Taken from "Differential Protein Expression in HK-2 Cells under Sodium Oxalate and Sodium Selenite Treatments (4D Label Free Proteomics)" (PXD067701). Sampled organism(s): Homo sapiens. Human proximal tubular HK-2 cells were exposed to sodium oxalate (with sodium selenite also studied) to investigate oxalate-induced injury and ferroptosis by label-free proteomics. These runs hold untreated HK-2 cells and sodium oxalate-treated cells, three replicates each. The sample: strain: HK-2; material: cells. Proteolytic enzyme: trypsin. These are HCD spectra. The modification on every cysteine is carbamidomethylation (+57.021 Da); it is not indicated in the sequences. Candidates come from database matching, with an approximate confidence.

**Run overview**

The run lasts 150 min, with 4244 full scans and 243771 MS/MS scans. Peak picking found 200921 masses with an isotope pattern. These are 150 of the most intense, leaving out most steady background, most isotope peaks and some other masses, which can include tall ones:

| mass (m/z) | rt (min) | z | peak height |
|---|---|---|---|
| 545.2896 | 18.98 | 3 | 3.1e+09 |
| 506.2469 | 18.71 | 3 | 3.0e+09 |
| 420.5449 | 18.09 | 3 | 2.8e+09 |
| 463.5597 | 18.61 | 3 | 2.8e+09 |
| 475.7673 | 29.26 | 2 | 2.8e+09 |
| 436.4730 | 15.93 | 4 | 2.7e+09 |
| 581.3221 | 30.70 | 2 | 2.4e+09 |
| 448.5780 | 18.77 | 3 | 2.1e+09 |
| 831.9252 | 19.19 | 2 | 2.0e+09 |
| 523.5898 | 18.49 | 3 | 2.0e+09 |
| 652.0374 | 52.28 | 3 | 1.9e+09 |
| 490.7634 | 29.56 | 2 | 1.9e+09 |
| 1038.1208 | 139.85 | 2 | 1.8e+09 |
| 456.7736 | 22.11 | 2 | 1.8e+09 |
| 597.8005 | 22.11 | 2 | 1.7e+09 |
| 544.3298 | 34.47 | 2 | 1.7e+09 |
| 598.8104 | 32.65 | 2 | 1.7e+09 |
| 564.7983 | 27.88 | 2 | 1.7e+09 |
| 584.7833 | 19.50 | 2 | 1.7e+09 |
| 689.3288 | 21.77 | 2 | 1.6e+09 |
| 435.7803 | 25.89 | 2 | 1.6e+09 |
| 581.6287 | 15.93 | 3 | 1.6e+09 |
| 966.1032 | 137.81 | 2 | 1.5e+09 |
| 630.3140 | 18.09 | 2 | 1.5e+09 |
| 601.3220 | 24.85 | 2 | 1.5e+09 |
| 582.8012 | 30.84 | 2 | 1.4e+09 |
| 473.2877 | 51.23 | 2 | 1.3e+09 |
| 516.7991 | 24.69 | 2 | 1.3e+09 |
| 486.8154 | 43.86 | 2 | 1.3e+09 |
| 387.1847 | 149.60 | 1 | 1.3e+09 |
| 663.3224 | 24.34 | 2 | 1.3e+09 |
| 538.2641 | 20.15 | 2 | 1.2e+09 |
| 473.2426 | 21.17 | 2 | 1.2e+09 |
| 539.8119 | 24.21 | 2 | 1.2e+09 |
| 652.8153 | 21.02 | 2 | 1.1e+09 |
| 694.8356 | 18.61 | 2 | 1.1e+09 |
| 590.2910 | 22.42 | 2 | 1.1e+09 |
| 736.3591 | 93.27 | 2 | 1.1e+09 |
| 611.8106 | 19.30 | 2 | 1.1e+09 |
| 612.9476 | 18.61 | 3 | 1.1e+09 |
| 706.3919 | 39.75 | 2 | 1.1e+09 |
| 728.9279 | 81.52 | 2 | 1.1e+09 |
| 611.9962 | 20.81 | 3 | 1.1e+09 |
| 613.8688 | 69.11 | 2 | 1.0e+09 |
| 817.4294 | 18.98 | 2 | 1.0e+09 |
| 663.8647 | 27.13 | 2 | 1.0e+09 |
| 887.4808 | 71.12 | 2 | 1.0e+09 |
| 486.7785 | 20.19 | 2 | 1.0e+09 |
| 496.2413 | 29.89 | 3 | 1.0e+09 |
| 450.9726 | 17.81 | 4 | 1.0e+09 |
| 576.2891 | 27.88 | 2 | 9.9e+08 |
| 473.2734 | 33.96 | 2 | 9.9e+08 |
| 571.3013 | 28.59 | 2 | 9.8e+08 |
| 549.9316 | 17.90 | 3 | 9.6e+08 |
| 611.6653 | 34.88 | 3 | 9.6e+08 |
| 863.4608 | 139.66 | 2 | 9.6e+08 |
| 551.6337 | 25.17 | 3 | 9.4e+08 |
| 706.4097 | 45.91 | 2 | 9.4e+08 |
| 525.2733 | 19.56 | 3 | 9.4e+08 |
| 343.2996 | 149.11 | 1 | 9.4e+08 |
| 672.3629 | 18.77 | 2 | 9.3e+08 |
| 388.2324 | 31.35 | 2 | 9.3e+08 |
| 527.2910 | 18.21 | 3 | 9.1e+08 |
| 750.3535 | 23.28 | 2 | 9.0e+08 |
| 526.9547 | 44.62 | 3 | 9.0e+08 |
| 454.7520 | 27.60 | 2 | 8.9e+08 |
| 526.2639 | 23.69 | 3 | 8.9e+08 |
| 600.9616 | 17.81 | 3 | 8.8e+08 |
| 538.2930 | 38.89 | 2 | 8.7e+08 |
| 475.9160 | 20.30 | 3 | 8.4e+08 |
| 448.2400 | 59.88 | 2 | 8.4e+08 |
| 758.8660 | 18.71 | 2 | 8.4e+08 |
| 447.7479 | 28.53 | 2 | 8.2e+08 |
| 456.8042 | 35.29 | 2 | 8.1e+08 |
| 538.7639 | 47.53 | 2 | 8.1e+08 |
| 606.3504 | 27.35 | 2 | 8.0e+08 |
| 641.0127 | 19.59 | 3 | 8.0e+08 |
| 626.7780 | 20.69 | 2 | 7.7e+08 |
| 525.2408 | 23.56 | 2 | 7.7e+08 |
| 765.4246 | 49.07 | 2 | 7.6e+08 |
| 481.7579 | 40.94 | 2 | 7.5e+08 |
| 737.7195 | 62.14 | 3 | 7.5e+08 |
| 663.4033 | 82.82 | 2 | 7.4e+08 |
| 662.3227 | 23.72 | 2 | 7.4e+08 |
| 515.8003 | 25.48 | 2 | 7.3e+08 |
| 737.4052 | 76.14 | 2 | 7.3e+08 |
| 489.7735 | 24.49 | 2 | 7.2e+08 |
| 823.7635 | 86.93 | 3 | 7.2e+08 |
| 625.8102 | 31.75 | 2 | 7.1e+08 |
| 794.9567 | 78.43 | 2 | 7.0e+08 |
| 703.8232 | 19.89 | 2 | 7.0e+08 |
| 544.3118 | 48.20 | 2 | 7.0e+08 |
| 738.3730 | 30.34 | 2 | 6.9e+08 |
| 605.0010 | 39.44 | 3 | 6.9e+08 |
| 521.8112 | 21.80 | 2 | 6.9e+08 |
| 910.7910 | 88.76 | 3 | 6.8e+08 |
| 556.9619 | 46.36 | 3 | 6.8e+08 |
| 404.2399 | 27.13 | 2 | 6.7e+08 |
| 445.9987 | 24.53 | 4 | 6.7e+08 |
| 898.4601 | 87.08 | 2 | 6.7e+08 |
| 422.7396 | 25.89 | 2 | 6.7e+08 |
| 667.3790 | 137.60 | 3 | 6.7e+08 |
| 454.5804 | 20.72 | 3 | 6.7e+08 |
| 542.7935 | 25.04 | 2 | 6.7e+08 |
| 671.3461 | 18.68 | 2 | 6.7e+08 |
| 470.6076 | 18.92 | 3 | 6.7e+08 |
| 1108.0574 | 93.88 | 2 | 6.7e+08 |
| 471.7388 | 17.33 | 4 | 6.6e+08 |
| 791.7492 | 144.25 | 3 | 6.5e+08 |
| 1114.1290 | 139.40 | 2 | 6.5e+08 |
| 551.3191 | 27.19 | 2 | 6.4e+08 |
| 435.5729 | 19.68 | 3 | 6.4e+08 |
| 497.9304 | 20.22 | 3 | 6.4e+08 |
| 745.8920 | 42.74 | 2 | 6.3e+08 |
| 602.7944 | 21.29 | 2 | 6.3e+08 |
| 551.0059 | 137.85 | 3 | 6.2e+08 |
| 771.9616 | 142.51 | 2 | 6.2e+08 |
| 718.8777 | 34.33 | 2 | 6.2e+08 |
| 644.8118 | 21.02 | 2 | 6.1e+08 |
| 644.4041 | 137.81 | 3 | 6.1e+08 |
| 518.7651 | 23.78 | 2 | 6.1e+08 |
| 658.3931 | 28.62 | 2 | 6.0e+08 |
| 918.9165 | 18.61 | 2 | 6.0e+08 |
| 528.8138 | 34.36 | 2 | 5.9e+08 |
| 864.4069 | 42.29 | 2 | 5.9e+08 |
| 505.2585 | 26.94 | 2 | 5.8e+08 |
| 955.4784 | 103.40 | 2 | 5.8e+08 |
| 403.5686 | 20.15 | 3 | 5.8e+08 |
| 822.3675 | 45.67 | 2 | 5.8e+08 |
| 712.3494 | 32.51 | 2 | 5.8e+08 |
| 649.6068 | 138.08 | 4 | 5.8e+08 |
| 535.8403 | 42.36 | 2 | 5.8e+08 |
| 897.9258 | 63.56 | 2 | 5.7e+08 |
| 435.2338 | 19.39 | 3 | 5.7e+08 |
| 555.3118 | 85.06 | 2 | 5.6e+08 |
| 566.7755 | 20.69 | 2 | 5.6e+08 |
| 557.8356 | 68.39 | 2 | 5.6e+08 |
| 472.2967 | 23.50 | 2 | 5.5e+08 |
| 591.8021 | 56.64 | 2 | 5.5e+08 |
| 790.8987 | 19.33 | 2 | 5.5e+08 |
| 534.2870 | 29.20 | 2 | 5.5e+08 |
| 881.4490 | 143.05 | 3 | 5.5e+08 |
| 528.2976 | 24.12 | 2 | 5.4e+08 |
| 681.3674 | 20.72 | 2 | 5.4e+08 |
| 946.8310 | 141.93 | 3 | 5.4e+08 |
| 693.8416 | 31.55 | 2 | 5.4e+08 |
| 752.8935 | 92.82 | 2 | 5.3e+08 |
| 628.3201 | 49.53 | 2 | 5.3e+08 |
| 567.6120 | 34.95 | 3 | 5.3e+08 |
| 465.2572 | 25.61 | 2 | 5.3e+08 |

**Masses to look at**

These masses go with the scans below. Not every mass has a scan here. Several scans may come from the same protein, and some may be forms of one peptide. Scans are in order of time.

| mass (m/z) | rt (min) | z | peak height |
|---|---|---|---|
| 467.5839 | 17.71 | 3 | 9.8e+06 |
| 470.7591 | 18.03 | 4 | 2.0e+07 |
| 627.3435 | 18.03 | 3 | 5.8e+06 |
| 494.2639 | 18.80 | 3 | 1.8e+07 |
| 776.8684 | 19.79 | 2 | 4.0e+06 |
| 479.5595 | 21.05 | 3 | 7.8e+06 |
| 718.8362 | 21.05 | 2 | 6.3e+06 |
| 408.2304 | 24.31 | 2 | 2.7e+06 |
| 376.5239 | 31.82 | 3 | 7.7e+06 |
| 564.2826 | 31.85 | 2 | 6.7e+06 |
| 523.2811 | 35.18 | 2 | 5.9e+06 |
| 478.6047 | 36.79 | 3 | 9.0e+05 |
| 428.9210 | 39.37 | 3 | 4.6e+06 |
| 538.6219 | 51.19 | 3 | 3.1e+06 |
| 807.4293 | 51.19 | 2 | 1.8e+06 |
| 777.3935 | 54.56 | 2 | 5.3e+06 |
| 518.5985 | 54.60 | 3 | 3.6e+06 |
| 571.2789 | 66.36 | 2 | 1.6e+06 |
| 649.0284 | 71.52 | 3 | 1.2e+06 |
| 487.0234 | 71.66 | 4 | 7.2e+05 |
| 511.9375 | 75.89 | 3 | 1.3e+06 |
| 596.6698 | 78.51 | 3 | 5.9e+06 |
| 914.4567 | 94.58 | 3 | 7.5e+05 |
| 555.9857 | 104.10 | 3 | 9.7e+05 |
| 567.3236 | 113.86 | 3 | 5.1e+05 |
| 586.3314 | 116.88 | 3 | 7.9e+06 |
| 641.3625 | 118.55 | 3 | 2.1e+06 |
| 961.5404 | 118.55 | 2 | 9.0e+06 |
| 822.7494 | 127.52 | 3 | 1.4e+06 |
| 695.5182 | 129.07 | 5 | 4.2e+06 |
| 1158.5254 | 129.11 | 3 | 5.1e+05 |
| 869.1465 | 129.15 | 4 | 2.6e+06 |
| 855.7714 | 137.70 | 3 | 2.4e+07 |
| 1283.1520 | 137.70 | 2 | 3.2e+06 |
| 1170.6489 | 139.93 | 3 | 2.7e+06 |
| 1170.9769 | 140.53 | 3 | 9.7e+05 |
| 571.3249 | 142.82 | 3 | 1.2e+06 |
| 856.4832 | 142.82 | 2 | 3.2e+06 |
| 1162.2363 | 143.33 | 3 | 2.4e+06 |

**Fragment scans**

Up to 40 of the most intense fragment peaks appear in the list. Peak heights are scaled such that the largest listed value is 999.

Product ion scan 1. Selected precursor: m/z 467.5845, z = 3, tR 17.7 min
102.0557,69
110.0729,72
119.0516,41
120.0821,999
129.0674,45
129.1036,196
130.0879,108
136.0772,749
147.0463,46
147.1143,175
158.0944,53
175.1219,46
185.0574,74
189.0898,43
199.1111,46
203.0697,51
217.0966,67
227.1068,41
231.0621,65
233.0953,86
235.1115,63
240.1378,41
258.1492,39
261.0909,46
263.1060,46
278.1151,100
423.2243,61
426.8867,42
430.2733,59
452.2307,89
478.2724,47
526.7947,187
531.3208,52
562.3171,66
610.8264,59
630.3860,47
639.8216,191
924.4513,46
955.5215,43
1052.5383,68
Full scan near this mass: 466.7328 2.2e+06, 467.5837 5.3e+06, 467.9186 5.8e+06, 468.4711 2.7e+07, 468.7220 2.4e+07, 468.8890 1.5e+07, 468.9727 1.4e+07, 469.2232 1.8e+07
Labelled peaks: 147.1143 is y(1), 430.2733 is y(4), 531.3208 is y(5), 630.3860 is y(6), 955.5215 is y(9), 478.2724 is y(9)^2+, 526.7947 is y(10)^2+, 562.3171 is y(11)^2+, 278.1151 is b(2), 129.1036 is y(1)-18, 130.0879 is y(1)-17, 610.8264 is y(12)-17^2+, 261.0909 is b(2)-17, 189.0898 is internal TS, 199.1111 is internal PT, 110.0729 is imm H, 136.0772 is imm Y
Match: YNAPTSHVTPSVK [0.99]

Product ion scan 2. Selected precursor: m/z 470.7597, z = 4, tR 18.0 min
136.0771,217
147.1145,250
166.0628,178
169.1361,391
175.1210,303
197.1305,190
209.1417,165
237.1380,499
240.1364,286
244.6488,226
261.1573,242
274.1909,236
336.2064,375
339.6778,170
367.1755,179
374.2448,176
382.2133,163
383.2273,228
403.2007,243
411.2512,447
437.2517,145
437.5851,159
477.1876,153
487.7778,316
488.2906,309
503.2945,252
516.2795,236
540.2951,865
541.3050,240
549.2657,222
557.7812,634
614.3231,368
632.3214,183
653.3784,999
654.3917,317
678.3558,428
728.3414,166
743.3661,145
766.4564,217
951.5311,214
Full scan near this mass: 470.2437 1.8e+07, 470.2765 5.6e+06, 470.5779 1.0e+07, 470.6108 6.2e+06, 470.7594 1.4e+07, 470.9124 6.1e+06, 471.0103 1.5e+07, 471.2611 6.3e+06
Labelled peaks: 175.1210 is y(1), 274.1909 is y(2), 411.2512 is y(3), 540.2951 is y(4), 653.3784 is y(5), 766.4564 is y(6), 383.2273 is y(10)^3+, 477.1876 is b(4), 367.1755 is b(6)^2+, 557.7812 is b(10)^2+, 614.3231 is b(11)^2+, 549.2657 is b(10)-17^2+, 169.1361 is internal PV-28, 197.1305 is internal PV, 209.1417 is internal HV-28, 237.1380 is internal HV, 382.2133 is internal PVNA
Match: DSHHQKPVNAIIEHVR [0.99]

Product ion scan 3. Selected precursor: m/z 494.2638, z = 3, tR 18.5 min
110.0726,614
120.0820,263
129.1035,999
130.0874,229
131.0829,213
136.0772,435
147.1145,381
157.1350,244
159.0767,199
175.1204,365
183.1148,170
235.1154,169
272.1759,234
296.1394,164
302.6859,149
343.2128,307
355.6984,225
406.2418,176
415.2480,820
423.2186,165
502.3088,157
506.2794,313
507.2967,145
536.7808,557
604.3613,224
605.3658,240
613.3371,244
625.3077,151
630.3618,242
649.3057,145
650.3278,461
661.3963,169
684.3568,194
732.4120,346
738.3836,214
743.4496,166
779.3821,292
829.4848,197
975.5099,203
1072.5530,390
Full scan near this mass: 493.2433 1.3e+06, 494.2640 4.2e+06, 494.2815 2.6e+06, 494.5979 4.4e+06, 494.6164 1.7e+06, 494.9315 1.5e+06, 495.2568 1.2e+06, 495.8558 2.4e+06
Labelled peaks: 175.1204 is y(1), 272.1759 is y(2), 343.2128 is y(3), 650.3278 is y(6), 779.3821 is y(7), 1072.5530 is y(10), 536.7808 is y(10)^2+, 684.3568 is y(13)^2+, 506.2794 is b(5), 975.5099 is b(10), 157.1350 is a(2), 296.1394 is internal ASH, 110.0726 is imm H, 136.0772 is imm Y
Match: IASHPPVEGSYAPR [0.99]

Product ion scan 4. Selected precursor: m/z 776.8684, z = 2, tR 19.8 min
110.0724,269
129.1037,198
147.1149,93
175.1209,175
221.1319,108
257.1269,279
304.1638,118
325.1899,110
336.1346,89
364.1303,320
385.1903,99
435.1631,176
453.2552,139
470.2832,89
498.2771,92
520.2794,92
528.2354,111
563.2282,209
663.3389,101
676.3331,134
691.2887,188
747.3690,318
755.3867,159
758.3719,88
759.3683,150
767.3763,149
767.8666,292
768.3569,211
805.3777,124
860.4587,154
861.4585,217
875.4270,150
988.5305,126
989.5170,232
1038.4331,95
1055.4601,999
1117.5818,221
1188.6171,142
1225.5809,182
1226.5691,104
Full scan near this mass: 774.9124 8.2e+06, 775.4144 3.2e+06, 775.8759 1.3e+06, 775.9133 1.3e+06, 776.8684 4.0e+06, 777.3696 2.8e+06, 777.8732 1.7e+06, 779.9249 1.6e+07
Labelled peaks: 147.1149 is y(1), 520.2794 is y(5), 1055.4601 is y(9), 528.2354 is y(9)^2+, 1225.5809 is y(11), 257.1269 is b(3), 385.1903 is b(5), 498.2771 is b(6), 129.1037 is y(1)-18, 1038.4331 is y(9)-17, 767.8666 is prec-18^2+, 768.3569 is prec-17^2+
Match: AGQAGLPCDYTANSK [0.90]

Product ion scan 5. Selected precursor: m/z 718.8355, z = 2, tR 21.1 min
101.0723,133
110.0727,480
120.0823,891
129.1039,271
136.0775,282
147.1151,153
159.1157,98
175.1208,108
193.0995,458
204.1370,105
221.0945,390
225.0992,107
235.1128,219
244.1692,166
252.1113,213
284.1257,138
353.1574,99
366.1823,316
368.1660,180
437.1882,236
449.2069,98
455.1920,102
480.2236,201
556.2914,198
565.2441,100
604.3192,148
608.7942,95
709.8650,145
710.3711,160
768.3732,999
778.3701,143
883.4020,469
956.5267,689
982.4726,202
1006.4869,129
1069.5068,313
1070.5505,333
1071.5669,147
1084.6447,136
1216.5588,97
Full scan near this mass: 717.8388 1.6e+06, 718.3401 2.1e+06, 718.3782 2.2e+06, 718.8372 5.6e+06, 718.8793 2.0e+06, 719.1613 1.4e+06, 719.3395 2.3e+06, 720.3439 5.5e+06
Labelled peaks: 147.1151 is y(1), 204.1370 is y(2), 556.2914 is y(5), 768.3732 is y(7), 883.4020 is y(8), 982.4726 is y(9), 1069.5068 is y(10), 608.7942 is y(11)^2+, 221.0945 is b(2), 368.1660 is b(3), 129.1039 is y(1)-18, 437.1882 is b(4)-18, 193.0995 is a(2), 225.0992 is internal SH, 235.1128 is internal FS, 449.2069 is internal FSVD, 565.2441 is internal PDSHQ, 101.0723 is imm Q, 110.0727 is imm H, 120.0823 is imm F, 136.0775 is imm Y
Match: GYFSVDPDSHQGK [0.99]

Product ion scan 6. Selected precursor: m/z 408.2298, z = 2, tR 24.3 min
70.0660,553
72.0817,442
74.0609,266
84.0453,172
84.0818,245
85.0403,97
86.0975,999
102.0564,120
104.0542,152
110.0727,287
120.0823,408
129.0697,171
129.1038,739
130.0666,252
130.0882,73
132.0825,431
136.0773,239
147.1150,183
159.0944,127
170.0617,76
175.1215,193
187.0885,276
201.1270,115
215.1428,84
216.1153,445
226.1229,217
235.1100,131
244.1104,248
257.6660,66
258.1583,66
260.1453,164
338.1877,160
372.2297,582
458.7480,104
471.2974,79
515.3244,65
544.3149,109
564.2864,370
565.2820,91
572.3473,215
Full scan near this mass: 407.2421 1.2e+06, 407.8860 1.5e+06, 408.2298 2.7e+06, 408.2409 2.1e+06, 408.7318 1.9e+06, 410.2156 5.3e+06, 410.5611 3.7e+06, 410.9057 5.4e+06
Labelled peaks: 147.1150 is y(1), 372.2297 is y(3), 572.3473 is y(5), 244.1104 is b(2), 129.1038 is y(1)-18, 130.0882 is y(1)-17, 216.1153 is a(2), 70.0660 is imm P, 84.0453 is imm Q-17, 84.0818 is imm K-17, 86.0975 is imm L/I, 159.0944 is imm W
Match: GWSLPQK [0.70]

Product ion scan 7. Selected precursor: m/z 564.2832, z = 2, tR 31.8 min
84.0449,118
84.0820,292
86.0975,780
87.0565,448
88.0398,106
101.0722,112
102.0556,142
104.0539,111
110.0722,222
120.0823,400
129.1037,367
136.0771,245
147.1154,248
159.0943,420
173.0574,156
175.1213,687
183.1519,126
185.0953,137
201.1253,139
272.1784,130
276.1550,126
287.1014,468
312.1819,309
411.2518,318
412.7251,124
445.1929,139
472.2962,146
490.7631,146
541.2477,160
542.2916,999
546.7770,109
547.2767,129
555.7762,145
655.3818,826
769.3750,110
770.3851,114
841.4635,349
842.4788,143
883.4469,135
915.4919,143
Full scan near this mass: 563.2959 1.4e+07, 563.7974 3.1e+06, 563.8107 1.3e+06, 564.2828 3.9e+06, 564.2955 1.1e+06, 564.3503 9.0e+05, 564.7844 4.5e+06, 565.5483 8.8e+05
Labelled peaks: 175.1213 is y(1), 312.1819 is y(2), 411.2518 is y(3), 542.2916 is y(4), 655.3818 is y(5), 841.4635 is y(6), 173.0574 is b(2), 287.1014 is b(3), 412.7251 is y(6)-17^2+, 88.0398 is a(1), 555.7762 is prec-17^2+, 86.0975 is imm L/I, 87.0565 is imm N, 104.0539 is imm M, 110.0722 is imm H, 159.0943 is imm W
Match: DGNWLMVHR [0.99]

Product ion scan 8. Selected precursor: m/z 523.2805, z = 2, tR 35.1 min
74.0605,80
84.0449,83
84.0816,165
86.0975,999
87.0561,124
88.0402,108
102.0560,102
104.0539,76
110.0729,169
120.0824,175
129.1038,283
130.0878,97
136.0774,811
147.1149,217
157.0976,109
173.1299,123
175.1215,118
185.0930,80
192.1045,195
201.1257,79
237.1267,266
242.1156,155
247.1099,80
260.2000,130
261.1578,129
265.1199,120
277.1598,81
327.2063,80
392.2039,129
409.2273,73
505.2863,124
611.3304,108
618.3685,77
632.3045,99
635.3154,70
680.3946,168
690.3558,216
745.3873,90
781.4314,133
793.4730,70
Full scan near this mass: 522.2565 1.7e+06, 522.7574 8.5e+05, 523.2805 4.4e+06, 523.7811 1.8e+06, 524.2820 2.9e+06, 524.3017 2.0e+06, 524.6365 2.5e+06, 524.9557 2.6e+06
Labelled peaks: 147.1149 is y(1), 261.1578 is y(2), 392.2039 is y(3), 505.2863 is y(4), 618.3685 is y(5), 781.4314 is y(6), 265.1199 is b(2), 129.1038 is y(1)-18, 130.0878 is y(1)-17, 247.1099 is b(2)-18, 237.1267 is a(2), 74.0605 is imm T, 84.0816 is imm K-17, 86.0975 is imm L/I, 87.0561 is imm N, 104.0539 is imm M, 136.0774 is imm Y
Match: YTYLIMNK [0.99]

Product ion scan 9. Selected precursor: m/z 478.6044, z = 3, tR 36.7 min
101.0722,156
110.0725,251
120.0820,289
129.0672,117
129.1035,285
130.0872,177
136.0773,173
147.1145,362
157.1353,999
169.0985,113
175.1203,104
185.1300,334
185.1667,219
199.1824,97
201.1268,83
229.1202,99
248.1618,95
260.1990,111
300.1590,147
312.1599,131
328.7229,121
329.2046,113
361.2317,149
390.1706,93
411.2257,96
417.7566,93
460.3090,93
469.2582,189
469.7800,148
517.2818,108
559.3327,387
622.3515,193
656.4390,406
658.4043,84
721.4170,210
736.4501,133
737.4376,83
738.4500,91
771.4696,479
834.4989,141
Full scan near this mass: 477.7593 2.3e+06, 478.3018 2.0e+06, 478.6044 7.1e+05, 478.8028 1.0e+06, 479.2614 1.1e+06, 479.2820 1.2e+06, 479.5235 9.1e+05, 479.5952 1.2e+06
Labelled peaks: 147.1145 is y(1), 248.1618 is y(2), 517.2818 is y(8)^2+, 129.1035 is y(1)-18, 130.0872 is y(1)-17, 185.1667 is a(2), 101.0722 is imm Q, 110.0725 is imm H, 120.0820 is imm F, 136.0773 is imm Y
Match: IVTSPYQIHFTK [0.45]

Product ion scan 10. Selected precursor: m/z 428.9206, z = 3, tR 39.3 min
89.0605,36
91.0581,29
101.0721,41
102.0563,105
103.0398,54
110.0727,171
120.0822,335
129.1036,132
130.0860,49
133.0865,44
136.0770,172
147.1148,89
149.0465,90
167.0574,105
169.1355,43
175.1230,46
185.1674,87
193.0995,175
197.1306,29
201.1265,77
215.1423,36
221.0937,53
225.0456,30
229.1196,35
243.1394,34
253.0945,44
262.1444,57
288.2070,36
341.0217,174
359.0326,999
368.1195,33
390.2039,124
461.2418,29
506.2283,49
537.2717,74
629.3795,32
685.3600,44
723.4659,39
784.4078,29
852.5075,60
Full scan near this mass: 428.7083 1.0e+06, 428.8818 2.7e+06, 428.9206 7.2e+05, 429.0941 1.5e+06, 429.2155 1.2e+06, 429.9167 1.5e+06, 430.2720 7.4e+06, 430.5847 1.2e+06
Labelled peaks: 147.1148 is y(1), 852.5075 is y(7), 221.0937 is b(2), 129.1036 is y(1)-18, 130.0860 is y(1)-17, 193.0995 is a(2), 101.0721 is imm Q, 102.0563 is imm E, 110.0727 is imm H, 136.0770 is imm Y
Match: GYVIELQHVVK [0.35]; FSRQHNRIVK [0.15]
The fragments do not clearly separate these candidates.

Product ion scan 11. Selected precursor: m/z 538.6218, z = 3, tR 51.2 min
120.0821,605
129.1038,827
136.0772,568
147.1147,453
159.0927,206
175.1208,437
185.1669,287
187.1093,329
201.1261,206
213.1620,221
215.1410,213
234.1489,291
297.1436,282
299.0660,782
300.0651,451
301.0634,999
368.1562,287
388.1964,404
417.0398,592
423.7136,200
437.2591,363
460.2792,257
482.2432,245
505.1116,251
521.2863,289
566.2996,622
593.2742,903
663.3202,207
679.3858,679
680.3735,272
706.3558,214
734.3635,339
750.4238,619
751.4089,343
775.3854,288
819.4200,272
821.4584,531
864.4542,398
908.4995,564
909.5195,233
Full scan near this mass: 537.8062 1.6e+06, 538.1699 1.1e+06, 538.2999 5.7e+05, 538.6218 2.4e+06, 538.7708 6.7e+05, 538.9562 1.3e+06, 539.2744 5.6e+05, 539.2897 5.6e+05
Labelled peaks: 175.1208 is y(1), 437.2591 is y(3), 566.2996 is y(4), 679.3858 is y(5), 750.4238 is y(6), 821.4584 is y(7), 908.4995 is y(8), 368.1562 is b(3), 593.2742 is b(5), 297.1436 is b(5)^2+, 706.3558 is b(6), 775.3854 is b(7)-18, 388.1964 is b(7)-18^2+, 423.7136 is b(8)-18^2+, 201.1261 is internal LS, 136.0772 is imm Y
Match: HTEPQLSAALEYVR [0.99]

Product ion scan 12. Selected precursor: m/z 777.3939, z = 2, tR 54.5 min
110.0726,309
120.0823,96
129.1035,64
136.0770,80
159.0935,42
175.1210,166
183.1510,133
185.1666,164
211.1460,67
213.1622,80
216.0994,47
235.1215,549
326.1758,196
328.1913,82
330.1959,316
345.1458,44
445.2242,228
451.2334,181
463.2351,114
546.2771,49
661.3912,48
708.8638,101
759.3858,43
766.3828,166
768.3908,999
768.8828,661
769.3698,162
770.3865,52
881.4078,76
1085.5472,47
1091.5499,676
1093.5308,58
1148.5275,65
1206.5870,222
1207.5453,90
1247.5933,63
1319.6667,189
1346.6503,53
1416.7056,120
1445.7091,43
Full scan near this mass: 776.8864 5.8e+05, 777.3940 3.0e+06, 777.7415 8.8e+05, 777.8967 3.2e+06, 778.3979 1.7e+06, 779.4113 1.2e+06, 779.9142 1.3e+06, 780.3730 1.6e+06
Labelled peaks: 175.1210 is y(1), 451.2334 is y(3), 766.3828 is y(6), 881.4078 is y(7), 1091.5499 is y(9), 546.2771 is y(9)^2+, 1206.5870 is y(10), 1319.6667 is y(11), 1416.7056 is y(12), 708.8638 is y(12)^2+, 235.1215 is b(2), 463.2351 is b(4), 445.2242 is b(8)^2+, 330.1959 is b(3)-18, 328.1913 is b(6)-18^2+, 770.3865 is b(7)-18, 1085.5472 is b(10)-18, 768.3908 is prec-18^2+, 768.8828 is prec-17^2+, 183.1510 is internal PL-28, 211.1460 is internal PL, 326.1758 is internal PLD, 110.0726 is imm H, 120.0823 is imm F
Match: HPLDPIDTVDFER [0.99]

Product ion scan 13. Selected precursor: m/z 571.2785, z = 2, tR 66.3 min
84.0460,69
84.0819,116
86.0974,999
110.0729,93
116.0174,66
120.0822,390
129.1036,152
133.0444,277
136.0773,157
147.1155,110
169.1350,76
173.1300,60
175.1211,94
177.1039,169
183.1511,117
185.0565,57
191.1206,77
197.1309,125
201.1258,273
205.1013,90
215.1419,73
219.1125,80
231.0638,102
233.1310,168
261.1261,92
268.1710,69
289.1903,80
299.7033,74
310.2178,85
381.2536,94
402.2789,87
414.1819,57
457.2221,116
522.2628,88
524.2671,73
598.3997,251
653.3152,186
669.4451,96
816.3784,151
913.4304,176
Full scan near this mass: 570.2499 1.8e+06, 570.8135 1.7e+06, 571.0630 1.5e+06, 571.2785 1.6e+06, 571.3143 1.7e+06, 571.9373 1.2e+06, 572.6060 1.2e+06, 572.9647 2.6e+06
Labelled peaks: 175.1211 is y(1), 653.3152 is y(5), 816.3784 is y(6), 913.4304 is y(7), 457.2221 is y(7)^2+, 201.1258 is a(2), 233.1310 is internal PY-28, 261.1261 is internal PY, 84.0460 is imm E-18, 86.0974 is imm L/I, 120.0822 is imm F, 136.0773 is imm Y
Match: DIPYMFEAR [0.99]

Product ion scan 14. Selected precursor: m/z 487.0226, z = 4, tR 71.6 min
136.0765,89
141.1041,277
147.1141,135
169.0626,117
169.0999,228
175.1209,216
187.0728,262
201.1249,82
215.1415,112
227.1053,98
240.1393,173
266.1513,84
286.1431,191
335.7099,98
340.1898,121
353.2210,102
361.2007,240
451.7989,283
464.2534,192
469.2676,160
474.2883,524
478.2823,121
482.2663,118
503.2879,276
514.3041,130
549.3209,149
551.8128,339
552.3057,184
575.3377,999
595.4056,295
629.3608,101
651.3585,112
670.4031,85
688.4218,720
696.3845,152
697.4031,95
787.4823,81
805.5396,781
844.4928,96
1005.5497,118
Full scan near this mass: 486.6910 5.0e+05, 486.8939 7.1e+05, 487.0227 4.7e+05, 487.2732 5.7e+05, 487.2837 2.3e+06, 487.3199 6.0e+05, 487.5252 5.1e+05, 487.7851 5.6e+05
Labelled peaks: 175.1209 is y(1), 514.3041 is y(4), 651.3585 is y(5), 1005.5497 is y(9), 503.2879 is y(9)^2+, 551.8128 is y(10)^2+, 478.2823 is b(4), 549.3209 is b(5), 696.3845 is b(6), 340.1898 is b(6)-17^2+
Match: HVQLAFFPPGTVHPLER [0.99]

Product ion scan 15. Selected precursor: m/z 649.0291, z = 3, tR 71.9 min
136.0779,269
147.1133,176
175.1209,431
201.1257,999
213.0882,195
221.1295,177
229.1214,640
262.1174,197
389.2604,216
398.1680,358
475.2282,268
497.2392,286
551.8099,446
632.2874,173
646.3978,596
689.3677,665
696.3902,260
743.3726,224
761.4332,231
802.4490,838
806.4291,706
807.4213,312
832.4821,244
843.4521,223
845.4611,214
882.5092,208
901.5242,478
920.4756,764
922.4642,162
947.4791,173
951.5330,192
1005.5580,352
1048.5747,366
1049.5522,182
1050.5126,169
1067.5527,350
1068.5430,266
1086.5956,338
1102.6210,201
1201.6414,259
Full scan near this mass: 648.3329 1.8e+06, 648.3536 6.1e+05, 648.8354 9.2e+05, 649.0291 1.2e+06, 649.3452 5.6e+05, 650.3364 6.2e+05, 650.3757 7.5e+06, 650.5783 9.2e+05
Same neutral mass as scan 14, at another charge and at about the same time. The peaks in common include that scan's b(6), y(1), y(9) and y(10)^2+.
Labelled peaks: 175.1209 is y(1), 1005.5580 is y(9), 1102.6210 is y(10), 551.8099 is y(10)^2+, 696.3902 is b(6), 843.4521 is b(7)
Match: HVQLAFFPPGTVHPLER [0.90]

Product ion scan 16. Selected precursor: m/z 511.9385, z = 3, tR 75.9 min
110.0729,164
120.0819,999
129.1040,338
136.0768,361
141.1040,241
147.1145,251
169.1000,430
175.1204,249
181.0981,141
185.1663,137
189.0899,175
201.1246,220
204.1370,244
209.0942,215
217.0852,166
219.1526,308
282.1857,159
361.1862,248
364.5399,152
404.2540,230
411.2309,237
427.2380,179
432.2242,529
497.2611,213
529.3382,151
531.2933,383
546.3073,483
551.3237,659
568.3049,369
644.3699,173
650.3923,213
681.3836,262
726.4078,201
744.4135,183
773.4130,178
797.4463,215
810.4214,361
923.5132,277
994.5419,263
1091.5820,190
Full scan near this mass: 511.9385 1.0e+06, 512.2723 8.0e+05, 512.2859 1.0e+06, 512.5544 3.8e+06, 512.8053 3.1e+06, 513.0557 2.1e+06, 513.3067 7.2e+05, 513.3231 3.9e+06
Labelled peaks: 175.1204 is y(1), 361.1862 is y(3), 181.0981 is y(3)^2+, 432.2242 is y(4), 531.2933 is y(5), 644.3699 is y(6), 773.4130 is y(7), 217.0852 is b(2), 189.0899 is a(2)
Match: DTSATTALELVAGER [0.99]

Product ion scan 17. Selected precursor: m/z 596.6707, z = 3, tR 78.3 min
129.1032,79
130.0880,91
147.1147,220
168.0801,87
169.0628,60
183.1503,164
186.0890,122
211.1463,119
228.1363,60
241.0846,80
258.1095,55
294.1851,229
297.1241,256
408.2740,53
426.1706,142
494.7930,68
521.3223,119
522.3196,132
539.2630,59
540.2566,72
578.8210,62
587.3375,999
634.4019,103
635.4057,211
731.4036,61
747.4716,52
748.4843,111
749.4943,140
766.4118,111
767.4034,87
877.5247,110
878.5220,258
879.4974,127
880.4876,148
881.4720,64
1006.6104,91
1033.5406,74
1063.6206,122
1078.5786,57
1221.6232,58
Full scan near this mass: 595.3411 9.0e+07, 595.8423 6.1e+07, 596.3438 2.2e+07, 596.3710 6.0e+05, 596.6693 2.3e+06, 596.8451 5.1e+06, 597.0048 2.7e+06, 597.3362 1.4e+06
Labelled peaks: 147.1147 is y(1), 1033.5406 is y(8), 1221.6232 is y(10), 129.1032 is y(1)-18, 130.0880 is y(1)-17
Match: SGIPIVTSPYQIHFTK [0.60]

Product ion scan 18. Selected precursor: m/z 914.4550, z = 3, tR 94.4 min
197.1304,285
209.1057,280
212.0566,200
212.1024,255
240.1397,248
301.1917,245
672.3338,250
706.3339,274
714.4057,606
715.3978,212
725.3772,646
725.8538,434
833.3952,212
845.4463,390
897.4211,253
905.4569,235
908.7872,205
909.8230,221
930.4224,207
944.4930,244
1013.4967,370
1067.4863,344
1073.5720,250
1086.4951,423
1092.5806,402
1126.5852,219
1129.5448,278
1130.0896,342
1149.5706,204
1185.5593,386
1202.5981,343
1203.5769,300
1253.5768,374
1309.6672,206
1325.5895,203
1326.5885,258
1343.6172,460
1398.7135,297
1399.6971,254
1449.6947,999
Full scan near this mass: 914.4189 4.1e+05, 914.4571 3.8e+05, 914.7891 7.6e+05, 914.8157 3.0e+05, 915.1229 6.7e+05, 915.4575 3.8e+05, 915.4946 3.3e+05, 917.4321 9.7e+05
Labelled peaks: 714.4057 is y(6), 845.4463 is y(7), 1073.5720 is y(9), 1202.5981 is y(10), 1398.7135 is y(12), 1086.4951 is b(8), 1343.6172 is b(10), 1185.5593 is y(10)-17, 1325.5895 is b(10)-18, 1326.5885 is b(10)-17
Match: EK[Carbamyl]VWAHYEEQPVEEVMPVLEEK [0.40]

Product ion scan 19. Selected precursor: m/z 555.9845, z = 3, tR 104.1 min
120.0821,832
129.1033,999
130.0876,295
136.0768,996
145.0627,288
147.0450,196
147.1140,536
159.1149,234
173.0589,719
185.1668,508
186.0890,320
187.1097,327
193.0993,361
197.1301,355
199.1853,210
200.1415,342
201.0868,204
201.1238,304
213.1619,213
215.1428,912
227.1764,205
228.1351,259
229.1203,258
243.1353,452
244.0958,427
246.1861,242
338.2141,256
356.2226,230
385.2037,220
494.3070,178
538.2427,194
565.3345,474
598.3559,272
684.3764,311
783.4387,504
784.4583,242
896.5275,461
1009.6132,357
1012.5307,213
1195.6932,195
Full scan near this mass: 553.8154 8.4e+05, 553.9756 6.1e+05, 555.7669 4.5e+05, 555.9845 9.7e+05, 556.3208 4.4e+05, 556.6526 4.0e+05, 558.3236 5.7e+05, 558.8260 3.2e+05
Labelled peaks: 147.1140 is y(1), 684.3764 is y(6), 783.4387 is y(7), 896.5275 is y(8), 1009.6132 is y(9), 1195.6932 is y(11), 598.3559 is y(11)^2+, 173.0589 is b(2), 244.0958 is b(3), 129.1033 is y(1)-18, 130.0876 is y(1)-17, 201.1238 is y(4)-17^2+, 145.0627 is a(2)
Match: DGANLSVLLVEHALSK [0.99]

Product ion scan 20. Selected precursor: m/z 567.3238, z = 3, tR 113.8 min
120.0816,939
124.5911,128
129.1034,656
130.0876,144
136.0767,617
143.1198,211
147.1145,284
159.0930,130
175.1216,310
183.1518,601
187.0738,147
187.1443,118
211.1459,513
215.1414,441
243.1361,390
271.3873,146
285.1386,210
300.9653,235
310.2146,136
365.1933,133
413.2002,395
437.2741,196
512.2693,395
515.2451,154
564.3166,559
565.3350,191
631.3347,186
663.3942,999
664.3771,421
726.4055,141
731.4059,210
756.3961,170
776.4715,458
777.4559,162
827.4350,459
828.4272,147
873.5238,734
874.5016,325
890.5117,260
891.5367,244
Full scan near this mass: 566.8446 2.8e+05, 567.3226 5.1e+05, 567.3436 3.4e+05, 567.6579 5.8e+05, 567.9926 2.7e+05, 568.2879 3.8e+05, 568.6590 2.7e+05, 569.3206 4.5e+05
Labelled peaks: 175.1216 is y(1), 564.3166 is y(4), 663.3942 is y(5), 776.4715 is y(6), 873.5238 is y(7), 437.2741 is y(7)^2+, 285.1386 is b(2), 413.2002 is b(3), 512.2693 is b(4), 756.3961 is b(6), 827.4350 is b(7), 183.1518 is internal PI-28, 211.1459 is internal PI, 215.1414 is internal IE-28, 243.1361 is internal IE, 310.2146 is internal PIV, 120.0816 is imm F
Match: FHQVPFAPIVFIER [0.99]

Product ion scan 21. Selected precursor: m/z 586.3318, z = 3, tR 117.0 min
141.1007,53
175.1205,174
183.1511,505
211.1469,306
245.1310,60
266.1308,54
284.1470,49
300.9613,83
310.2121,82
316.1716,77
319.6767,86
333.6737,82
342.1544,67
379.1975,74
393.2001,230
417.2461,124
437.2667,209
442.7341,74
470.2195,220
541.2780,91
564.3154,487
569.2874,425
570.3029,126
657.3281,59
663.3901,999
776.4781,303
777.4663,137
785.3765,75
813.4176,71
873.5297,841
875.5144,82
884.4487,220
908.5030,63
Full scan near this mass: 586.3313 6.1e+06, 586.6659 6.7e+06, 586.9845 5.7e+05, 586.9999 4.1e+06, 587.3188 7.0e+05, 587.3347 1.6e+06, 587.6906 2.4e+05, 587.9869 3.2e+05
Relative to scan 20, the neutral mass is about 57.02 Da heavier. Recurring here: that scan's y(1), y(4), y(5), y(6), y(7) and y(7)^2+. Moved by the same mass: scan 20's b(2) to 342.1544 (b(3) here), b(3) to 470.2195 (b(4) here), b(4) to 569.2874 (b(5) here), b(6) to 813.4176 (b(7) here), b(7) to 884.4487 (b(8) here).
Labelled peaks: 175.1205 is y(1), 417.2461 is y(3), 564.3154 is y(4), 663.3901 is y(5), 776.4781 is y(6), 873.5297 is y(7), 437.2667 is y(7)^2+, 342.1544 is b(3), 470.2195 is b(4), 569.2874 is b(5), 333.6737 is b(6)^2+, 813.4176 is b(7), 884.4487 is b(8), 442.7341 is b(8)^2+, 183.1511 is internal PI-28, 211.1469 is internal PI, 245.1310 is internal PF
Match: GFHQVPFAPIVFIER [0.99]

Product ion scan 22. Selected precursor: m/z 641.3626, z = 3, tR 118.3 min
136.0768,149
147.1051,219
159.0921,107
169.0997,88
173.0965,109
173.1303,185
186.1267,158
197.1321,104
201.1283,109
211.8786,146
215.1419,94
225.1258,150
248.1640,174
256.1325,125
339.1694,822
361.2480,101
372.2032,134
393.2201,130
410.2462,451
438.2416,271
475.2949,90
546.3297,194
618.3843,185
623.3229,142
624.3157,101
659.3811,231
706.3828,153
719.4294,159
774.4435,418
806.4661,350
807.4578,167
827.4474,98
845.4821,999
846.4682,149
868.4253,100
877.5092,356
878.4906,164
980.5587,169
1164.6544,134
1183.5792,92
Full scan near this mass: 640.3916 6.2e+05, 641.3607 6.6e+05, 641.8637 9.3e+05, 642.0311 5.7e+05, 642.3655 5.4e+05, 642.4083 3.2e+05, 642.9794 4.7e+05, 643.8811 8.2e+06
Labelled peaks: 248.1640 is y(2), 361.2480 is y(3), 618.3843 is y(6), 719.4294 is y(7), 806.4661 is y(8), 877.5092 is y(9), 1164.6544 is y(12), 173.0965 is b(2), 659.3811 is y(14)-17^2+, 256.1325 is b(3)-18, 827.4474 is b(9)-18
Match: ATTLSNAVSSLASTGLSLTK [0.90]

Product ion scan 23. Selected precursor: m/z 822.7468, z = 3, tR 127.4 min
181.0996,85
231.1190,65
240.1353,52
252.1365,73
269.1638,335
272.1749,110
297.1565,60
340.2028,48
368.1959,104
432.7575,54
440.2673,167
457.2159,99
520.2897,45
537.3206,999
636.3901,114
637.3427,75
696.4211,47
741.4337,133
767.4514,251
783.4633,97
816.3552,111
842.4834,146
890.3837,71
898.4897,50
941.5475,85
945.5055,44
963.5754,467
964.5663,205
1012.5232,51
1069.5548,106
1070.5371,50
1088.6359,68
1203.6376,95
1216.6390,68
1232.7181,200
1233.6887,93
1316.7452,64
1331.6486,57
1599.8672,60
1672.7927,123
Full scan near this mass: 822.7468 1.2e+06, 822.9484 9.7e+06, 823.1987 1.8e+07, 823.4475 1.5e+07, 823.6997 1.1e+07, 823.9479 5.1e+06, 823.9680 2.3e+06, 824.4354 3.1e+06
Labelled peaks: 816.3552 is y(7)
Match: LPAQATEYAFAFIQVPQDDDAR [0.45]; CLSSM[Oxidation]STALSKMASPATVHLTEK [0.15]
The fragments do not clearly separate these candidates.

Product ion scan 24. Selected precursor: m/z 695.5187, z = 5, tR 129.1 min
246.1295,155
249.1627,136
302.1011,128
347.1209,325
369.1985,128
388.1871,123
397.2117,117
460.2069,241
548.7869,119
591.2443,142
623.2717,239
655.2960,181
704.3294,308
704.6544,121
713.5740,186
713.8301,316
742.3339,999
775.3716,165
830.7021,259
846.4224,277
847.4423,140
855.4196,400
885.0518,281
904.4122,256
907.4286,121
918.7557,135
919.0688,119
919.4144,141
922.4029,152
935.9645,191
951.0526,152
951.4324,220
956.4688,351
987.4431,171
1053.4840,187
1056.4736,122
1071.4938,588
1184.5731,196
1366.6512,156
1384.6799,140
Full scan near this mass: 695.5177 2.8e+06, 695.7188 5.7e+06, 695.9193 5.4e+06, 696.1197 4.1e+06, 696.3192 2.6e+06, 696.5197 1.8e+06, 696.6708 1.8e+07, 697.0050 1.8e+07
Labelled peaks: 846.4224 is y(7), 548.7869 is y(9)^2+, 907.4286 is y(15)^2+, 987.4431 is y(16)^2+, 704.3294 is y(17)^3+, 830.7021 is y(20)^3+, 885.0518 is y(21)^3+, 918.7557 is y(22)^3+, 347.1209 is b(2), 460.2069 is b(3), 623.2717 is b(4)
Match: WCIYPTYDYTHCLCDSIEHITHSLCTK [0.90]

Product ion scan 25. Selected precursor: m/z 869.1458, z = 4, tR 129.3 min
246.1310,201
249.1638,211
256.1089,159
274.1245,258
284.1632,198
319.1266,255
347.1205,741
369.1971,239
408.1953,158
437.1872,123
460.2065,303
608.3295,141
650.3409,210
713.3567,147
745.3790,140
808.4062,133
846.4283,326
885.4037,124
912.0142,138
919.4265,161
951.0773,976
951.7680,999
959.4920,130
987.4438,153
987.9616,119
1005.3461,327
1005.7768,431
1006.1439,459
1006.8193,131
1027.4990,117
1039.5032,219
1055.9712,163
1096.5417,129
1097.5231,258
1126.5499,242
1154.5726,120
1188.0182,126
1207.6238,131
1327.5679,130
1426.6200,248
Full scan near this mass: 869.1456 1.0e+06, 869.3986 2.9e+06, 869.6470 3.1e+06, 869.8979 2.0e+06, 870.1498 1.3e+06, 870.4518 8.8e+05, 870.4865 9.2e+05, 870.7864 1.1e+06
The same neutral mass as scan 24, in a different charge state and at about the same time. The peaks in common include that scan's b(2), b(3), y(7) and y(16)^2+.
Labelled peaks: 408.1953 is y(3), 745.3790 is y(6), 846.4283 is y(7), 959.4920 is y(8), 1096.5417 is y(9), 713.3567 is y(12)^2+, 987.4438 is y(16)^2+, 1055.9712 is y(17)^2+, 1188.0182 is y(19)^2+, 951.0773 is y(23)^3+, 347.1205 is b(2), 460.2065 is b(3), 319.1266 is a(2)
Match: WCIYPTYDYTHCLCDSIEHITHSLCTK [0.90]

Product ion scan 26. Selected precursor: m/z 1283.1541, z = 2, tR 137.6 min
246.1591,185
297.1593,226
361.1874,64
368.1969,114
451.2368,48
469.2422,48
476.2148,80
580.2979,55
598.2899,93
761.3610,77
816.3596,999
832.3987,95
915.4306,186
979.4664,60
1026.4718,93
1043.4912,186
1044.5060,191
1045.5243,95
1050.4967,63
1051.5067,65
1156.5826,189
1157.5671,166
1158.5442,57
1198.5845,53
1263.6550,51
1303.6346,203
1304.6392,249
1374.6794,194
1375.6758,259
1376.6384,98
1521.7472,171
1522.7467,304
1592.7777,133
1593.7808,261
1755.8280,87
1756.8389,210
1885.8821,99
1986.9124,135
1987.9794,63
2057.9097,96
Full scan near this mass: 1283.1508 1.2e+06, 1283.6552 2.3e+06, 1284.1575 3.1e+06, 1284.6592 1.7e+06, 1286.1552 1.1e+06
Labelled peaks: 246.1591 is y(2), 361.1874 is y(3), 476.2148 is y(4), 816.3596 is y(7), 915.4306 is y(8), 1043.4912 is y(9), 1156.5826 is y(10), 1303.6346 is y(11), 1374.6794 is y(12), 1521.7472 is y(13), 761.3610 is y(13)^2+, 1592.7777 is y(14), 1755.8280 is y(15), 1026.4718 is y(9)-17, 297.1593 is internal PAQ, 368.1969 is internal PAQA, 469.2422 is internal PAQAT, 598.2899 is internal PAQATE, 1304.6392 is y(11) M+1, 1375.6758 is y(12) M+1, 1522.7467 is y(13) M+1
Match: VLPAQATEYAFAFIQVPQDDDAR [0.99]

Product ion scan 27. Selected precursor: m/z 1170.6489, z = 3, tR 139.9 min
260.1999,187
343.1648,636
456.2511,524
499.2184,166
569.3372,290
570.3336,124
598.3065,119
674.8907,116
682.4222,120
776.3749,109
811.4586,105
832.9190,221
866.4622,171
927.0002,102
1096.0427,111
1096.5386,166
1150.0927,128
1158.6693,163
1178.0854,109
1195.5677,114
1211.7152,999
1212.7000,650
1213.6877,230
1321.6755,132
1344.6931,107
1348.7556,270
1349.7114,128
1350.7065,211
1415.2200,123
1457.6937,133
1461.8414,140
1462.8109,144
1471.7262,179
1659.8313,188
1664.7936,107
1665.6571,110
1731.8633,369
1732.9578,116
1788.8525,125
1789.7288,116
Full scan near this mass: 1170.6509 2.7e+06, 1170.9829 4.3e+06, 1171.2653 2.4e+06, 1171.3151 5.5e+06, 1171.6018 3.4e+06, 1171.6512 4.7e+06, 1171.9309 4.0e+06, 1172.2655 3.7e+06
Labelled peaks: 260.1999 is y(2), 1211.7152 is y(11), 1348.7556 is y(12), 674.8907 is y(12)^2+, 1461.8414 is y(13), 343.1648 is b(3), 456.2511 is b(4), 569.3372 is b(5), 682.4222 is b(6), 811.4586 is b(7), 598.3065 is b(10)^2+, 776.3749 is b(13)^2+, 832.9190 is b(14)^2+
Match: DVQIILESCHNQNILGTILHPNGNITELLLK [0.90]

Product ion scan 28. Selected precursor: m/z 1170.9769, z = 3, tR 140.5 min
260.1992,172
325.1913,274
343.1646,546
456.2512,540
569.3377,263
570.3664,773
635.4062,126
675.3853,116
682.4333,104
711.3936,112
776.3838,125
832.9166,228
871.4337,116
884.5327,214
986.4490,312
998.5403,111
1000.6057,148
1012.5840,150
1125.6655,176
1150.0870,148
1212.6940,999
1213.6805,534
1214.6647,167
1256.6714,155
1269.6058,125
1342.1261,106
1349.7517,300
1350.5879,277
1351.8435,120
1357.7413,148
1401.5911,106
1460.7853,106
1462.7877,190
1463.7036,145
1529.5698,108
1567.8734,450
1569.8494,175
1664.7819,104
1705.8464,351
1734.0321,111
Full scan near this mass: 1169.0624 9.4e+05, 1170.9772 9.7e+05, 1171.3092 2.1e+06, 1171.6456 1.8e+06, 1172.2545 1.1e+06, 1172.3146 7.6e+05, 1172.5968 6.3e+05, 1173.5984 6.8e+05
Against scan 27, the neutral mass is about 0.98 Da heavier. The peaks in common include scan 27's b(3), b(4), b(5), b(13)^2+, b(14)^2+ and y(2). Shifted by that mass, divided by the ion's charge: scan 27's y(11) to 1212.6940, y(12) to 1349.7517, y(12)^2+ to 675.3853.
Labelled peaks: 260.1992 is y(2), 1000.6057 is y(9), 1212.6940 is y(11), 1349.7517 is y(12), 675.3853 is y(12)^2+, 343.1646 is b(3), 456.2512 is b(4), 569.3377 is b(5), 776.3838 is b(13)^2+, 1664.7819 is b(14), 832.9166 is b(14)^2+, 1150.0870 is b(20)^2+, 1462.7877 is y(26)-18^2+
Match: DVQIILESCHNQNILGTILHPN[Deamidated]GNITELLLK [0.85]

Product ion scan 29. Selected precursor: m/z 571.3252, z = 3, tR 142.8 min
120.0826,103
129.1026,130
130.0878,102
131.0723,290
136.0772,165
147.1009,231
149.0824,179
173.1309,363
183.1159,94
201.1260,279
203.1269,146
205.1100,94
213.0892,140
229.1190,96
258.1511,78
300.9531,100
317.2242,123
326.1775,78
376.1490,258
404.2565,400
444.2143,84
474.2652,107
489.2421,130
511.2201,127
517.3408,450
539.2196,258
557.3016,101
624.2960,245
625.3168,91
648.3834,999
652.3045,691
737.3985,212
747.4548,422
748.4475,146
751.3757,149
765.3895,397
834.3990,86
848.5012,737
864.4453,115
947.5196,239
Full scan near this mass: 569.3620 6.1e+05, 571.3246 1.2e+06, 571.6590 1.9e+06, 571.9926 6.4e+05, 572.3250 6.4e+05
Labelled peaks: 317.2242 is y(3), 404.2565 is y(4), 517.3408 is y(5), 648.3834 is y(6), 747.4548 is y(7), 848.5012 is y(8), 326.1775 is b(3), 489.2421 is b(4), 652.3045 is b(5), 765.3895 is b(6), 129.1026 is y(1)-18, 130.0878 is y(1)-17, 737.3985 is a(6), 173.1309 is internal VT-28, 183.1159 is internal VT-18, 201.1260 is internal VT, 213.0892 is internal PD, 539.2196 is internal PDYY, 751.3757 is internal PDYYLV, 136.0772 is imm Y
Match: LPDYYLVTVMLSGIK [0.99]

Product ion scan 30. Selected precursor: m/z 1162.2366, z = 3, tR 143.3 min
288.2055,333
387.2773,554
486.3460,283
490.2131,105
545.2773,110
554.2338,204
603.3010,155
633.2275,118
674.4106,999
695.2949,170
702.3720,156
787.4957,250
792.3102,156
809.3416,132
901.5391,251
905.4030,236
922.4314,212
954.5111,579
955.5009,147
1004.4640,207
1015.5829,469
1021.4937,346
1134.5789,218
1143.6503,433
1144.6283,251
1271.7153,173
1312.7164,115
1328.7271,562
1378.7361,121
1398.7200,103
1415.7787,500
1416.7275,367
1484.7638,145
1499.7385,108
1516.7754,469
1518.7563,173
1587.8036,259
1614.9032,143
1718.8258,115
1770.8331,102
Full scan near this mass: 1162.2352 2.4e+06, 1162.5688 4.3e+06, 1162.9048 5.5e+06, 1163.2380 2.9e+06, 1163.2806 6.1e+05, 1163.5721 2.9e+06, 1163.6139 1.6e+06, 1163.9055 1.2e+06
Labelled peaks: 288.2055 is y(2), 387.2773 is y(3), 486.3460 is y(4), 674.4106 is y(6), 787.4957 is y(7), 901.5391 is y(8), 1015.5829 is y(9), 1143.6503 is y(10), 1271.7153 is y(11), 1328.7271 is y(12), 695.2949 is b(6), 809.3416 is b(7), 922.4314 is b(8), 1021.4937 is b(9), 1134.5789 is b(10), 792.3102 is b(7)-17, 905.4030 is b(8)-17, 1004.4640 is b(9)-17, 603.3010 is internal PFMNL, 702.3720 is internal PFMNLV
Match: GFDPFMNLVIDECVEMATSGQQNNIGMVVIR [0.99]

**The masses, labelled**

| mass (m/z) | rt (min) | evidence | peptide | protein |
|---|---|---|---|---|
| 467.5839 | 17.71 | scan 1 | YNAPTSHVTPSVK | SPAG9 |
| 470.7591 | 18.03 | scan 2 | DSHHQKPVNAIIEHVR | SND1 |
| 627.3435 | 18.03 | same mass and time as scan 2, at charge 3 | DSHHQKPVNAIIEHVR | SND1 |
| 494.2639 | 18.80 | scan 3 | IASHPPVEGSYAPR | SND1 |
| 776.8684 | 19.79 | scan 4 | AGQAGLPCDYTANSK | CENPB |
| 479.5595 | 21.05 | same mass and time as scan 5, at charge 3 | GYFSVDPDSHQGK | QARS1 |
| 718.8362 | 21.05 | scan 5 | GYFSVDPDSHQGK | QARS1 |
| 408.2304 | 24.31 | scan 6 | GWSLPQK (uncertain) | SPAG9, if the peptide is right |
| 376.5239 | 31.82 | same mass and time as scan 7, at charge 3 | DGNWLMVHR | CPNE3 |
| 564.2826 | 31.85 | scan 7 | DGNWLMVHR | CPNE3 |
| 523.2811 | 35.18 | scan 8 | YTYLIMNK | C3 |
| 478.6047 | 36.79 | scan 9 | IVTSPYQIHFTK (only a guess) | C3, if the peptide is right |
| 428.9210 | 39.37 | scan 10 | GYVIELQHVVK (only a guess) | QARS1, if the peptide is right |
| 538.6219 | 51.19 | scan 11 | HTEPQLSAALEYVR | QARS1 |
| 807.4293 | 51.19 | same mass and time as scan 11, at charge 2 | HTEPQLSAALEYVR | QARS1 |
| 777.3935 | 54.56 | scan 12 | HPLDPIDTVDFER | QARS1 |
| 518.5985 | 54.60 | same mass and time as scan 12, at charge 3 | HPLDPIDTVDFER | QARS1 |
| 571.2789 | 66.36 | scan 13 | DIPYMFEAR | SND1 |
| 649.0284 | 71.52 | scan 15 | HVQLAFFPPGTVHPLER | CENPB |
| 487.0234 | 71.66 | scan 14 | HVQLAFFPPGTVHPLER | CENPB |
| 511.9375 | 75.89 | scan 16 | DTSATTALELVAGER | SMC2 |
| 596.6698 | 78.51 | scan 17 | SGIPIVTSPYQIHFTK (uncertain) | C3, if the peptide is right |
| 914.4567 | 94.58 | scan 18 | EK[Carbamyl]VWAHYEEQPVEEVMPVLEEK (only a guess) | SND1, if the peptide is right |
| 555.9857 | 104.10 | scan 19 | DGANLSVLLVEHALSK | SND1 |
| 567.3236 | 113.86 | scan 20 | FHQVPFAPIVFIER | QARS1 |
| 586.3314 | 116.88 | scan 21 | GFHQVPFAPIVFIER | QARS1 |
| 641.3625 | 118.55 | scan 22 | ATTLSNAVSSLASTGLSLTK | PICALM |
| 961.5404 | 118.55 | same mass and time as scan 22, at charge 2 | ATTLSNAVSSLASTGLSLTK | PICALM |
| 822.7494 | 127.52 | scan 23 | LPAQATEYAFAFIQVPQDDDAR (only a guess) | SND1, if the peptide is right |
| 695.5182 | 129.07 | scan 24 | WCIYPTYDYTHCLCDSIEHITHSLCTK | QARS1 |
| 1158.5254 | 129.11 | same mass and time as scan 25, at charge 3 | WCIYPTYDYTHCLCDSIEHITHSLCTK | QARS1 |
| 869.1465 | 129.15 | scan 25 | WCIYPTYDYTHCLCDSIEHITHSLCTK | QARS1 |
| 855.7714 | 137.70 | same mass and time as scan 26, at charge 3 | VLPAQATEYAFAFIQVPQDDDAR | SND1 |
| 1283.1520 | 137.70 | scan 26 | VLPAQATEYAFAFIQVPQDDDAR | SND1 |
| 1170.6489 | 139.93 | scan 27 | DVQIILESCHNQNILGTILHPNGNITELLLK | SND1 |
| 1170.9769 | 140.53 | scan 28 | DVQIILESCHNQNILGTILHPN[Deamidated]GNITELLLK | SND1 |
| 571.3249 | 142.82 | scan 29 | LPDYYLVTVMLSGIK | SND1 |
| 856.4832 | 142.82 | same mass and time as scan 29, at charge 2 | LPDYYLVTVMLSGIK | SND1 |
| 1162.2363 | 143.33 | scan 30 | GFDPFMNLVIDECVEMATSGQQNNIGMVVIR | SNRPG |

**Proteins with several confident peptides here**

- Scans 2, 3, 13, 19, 26, 27, 28 and 29: 7 peptides of Staphylococcal nuclease domain-containing protein 1 (SND1, Q7KZF4). These scans cover residues 188-203, 213-227, 260-290, 395-403, 614-629, 718-731 and 788-810 of its 910 residues. Scans 18 and 23 may belong here too.
- Scans 4, 14 and 15: 2 peptides of Major centromere autoantigen B (CENPB, P07199). These scans cover residues 252-266 and 311-327 of its 599 residues.
- Scans 5, 11, 12, 20, 21, 24 and 25: 6 peptides of Glutamine--tRNA ligase (QARS1, P47897). These scans cover residues 82-95, 97-109, 432-458, 602-616 and 747-759 of its 775 residues. Scan 10 may belong here too.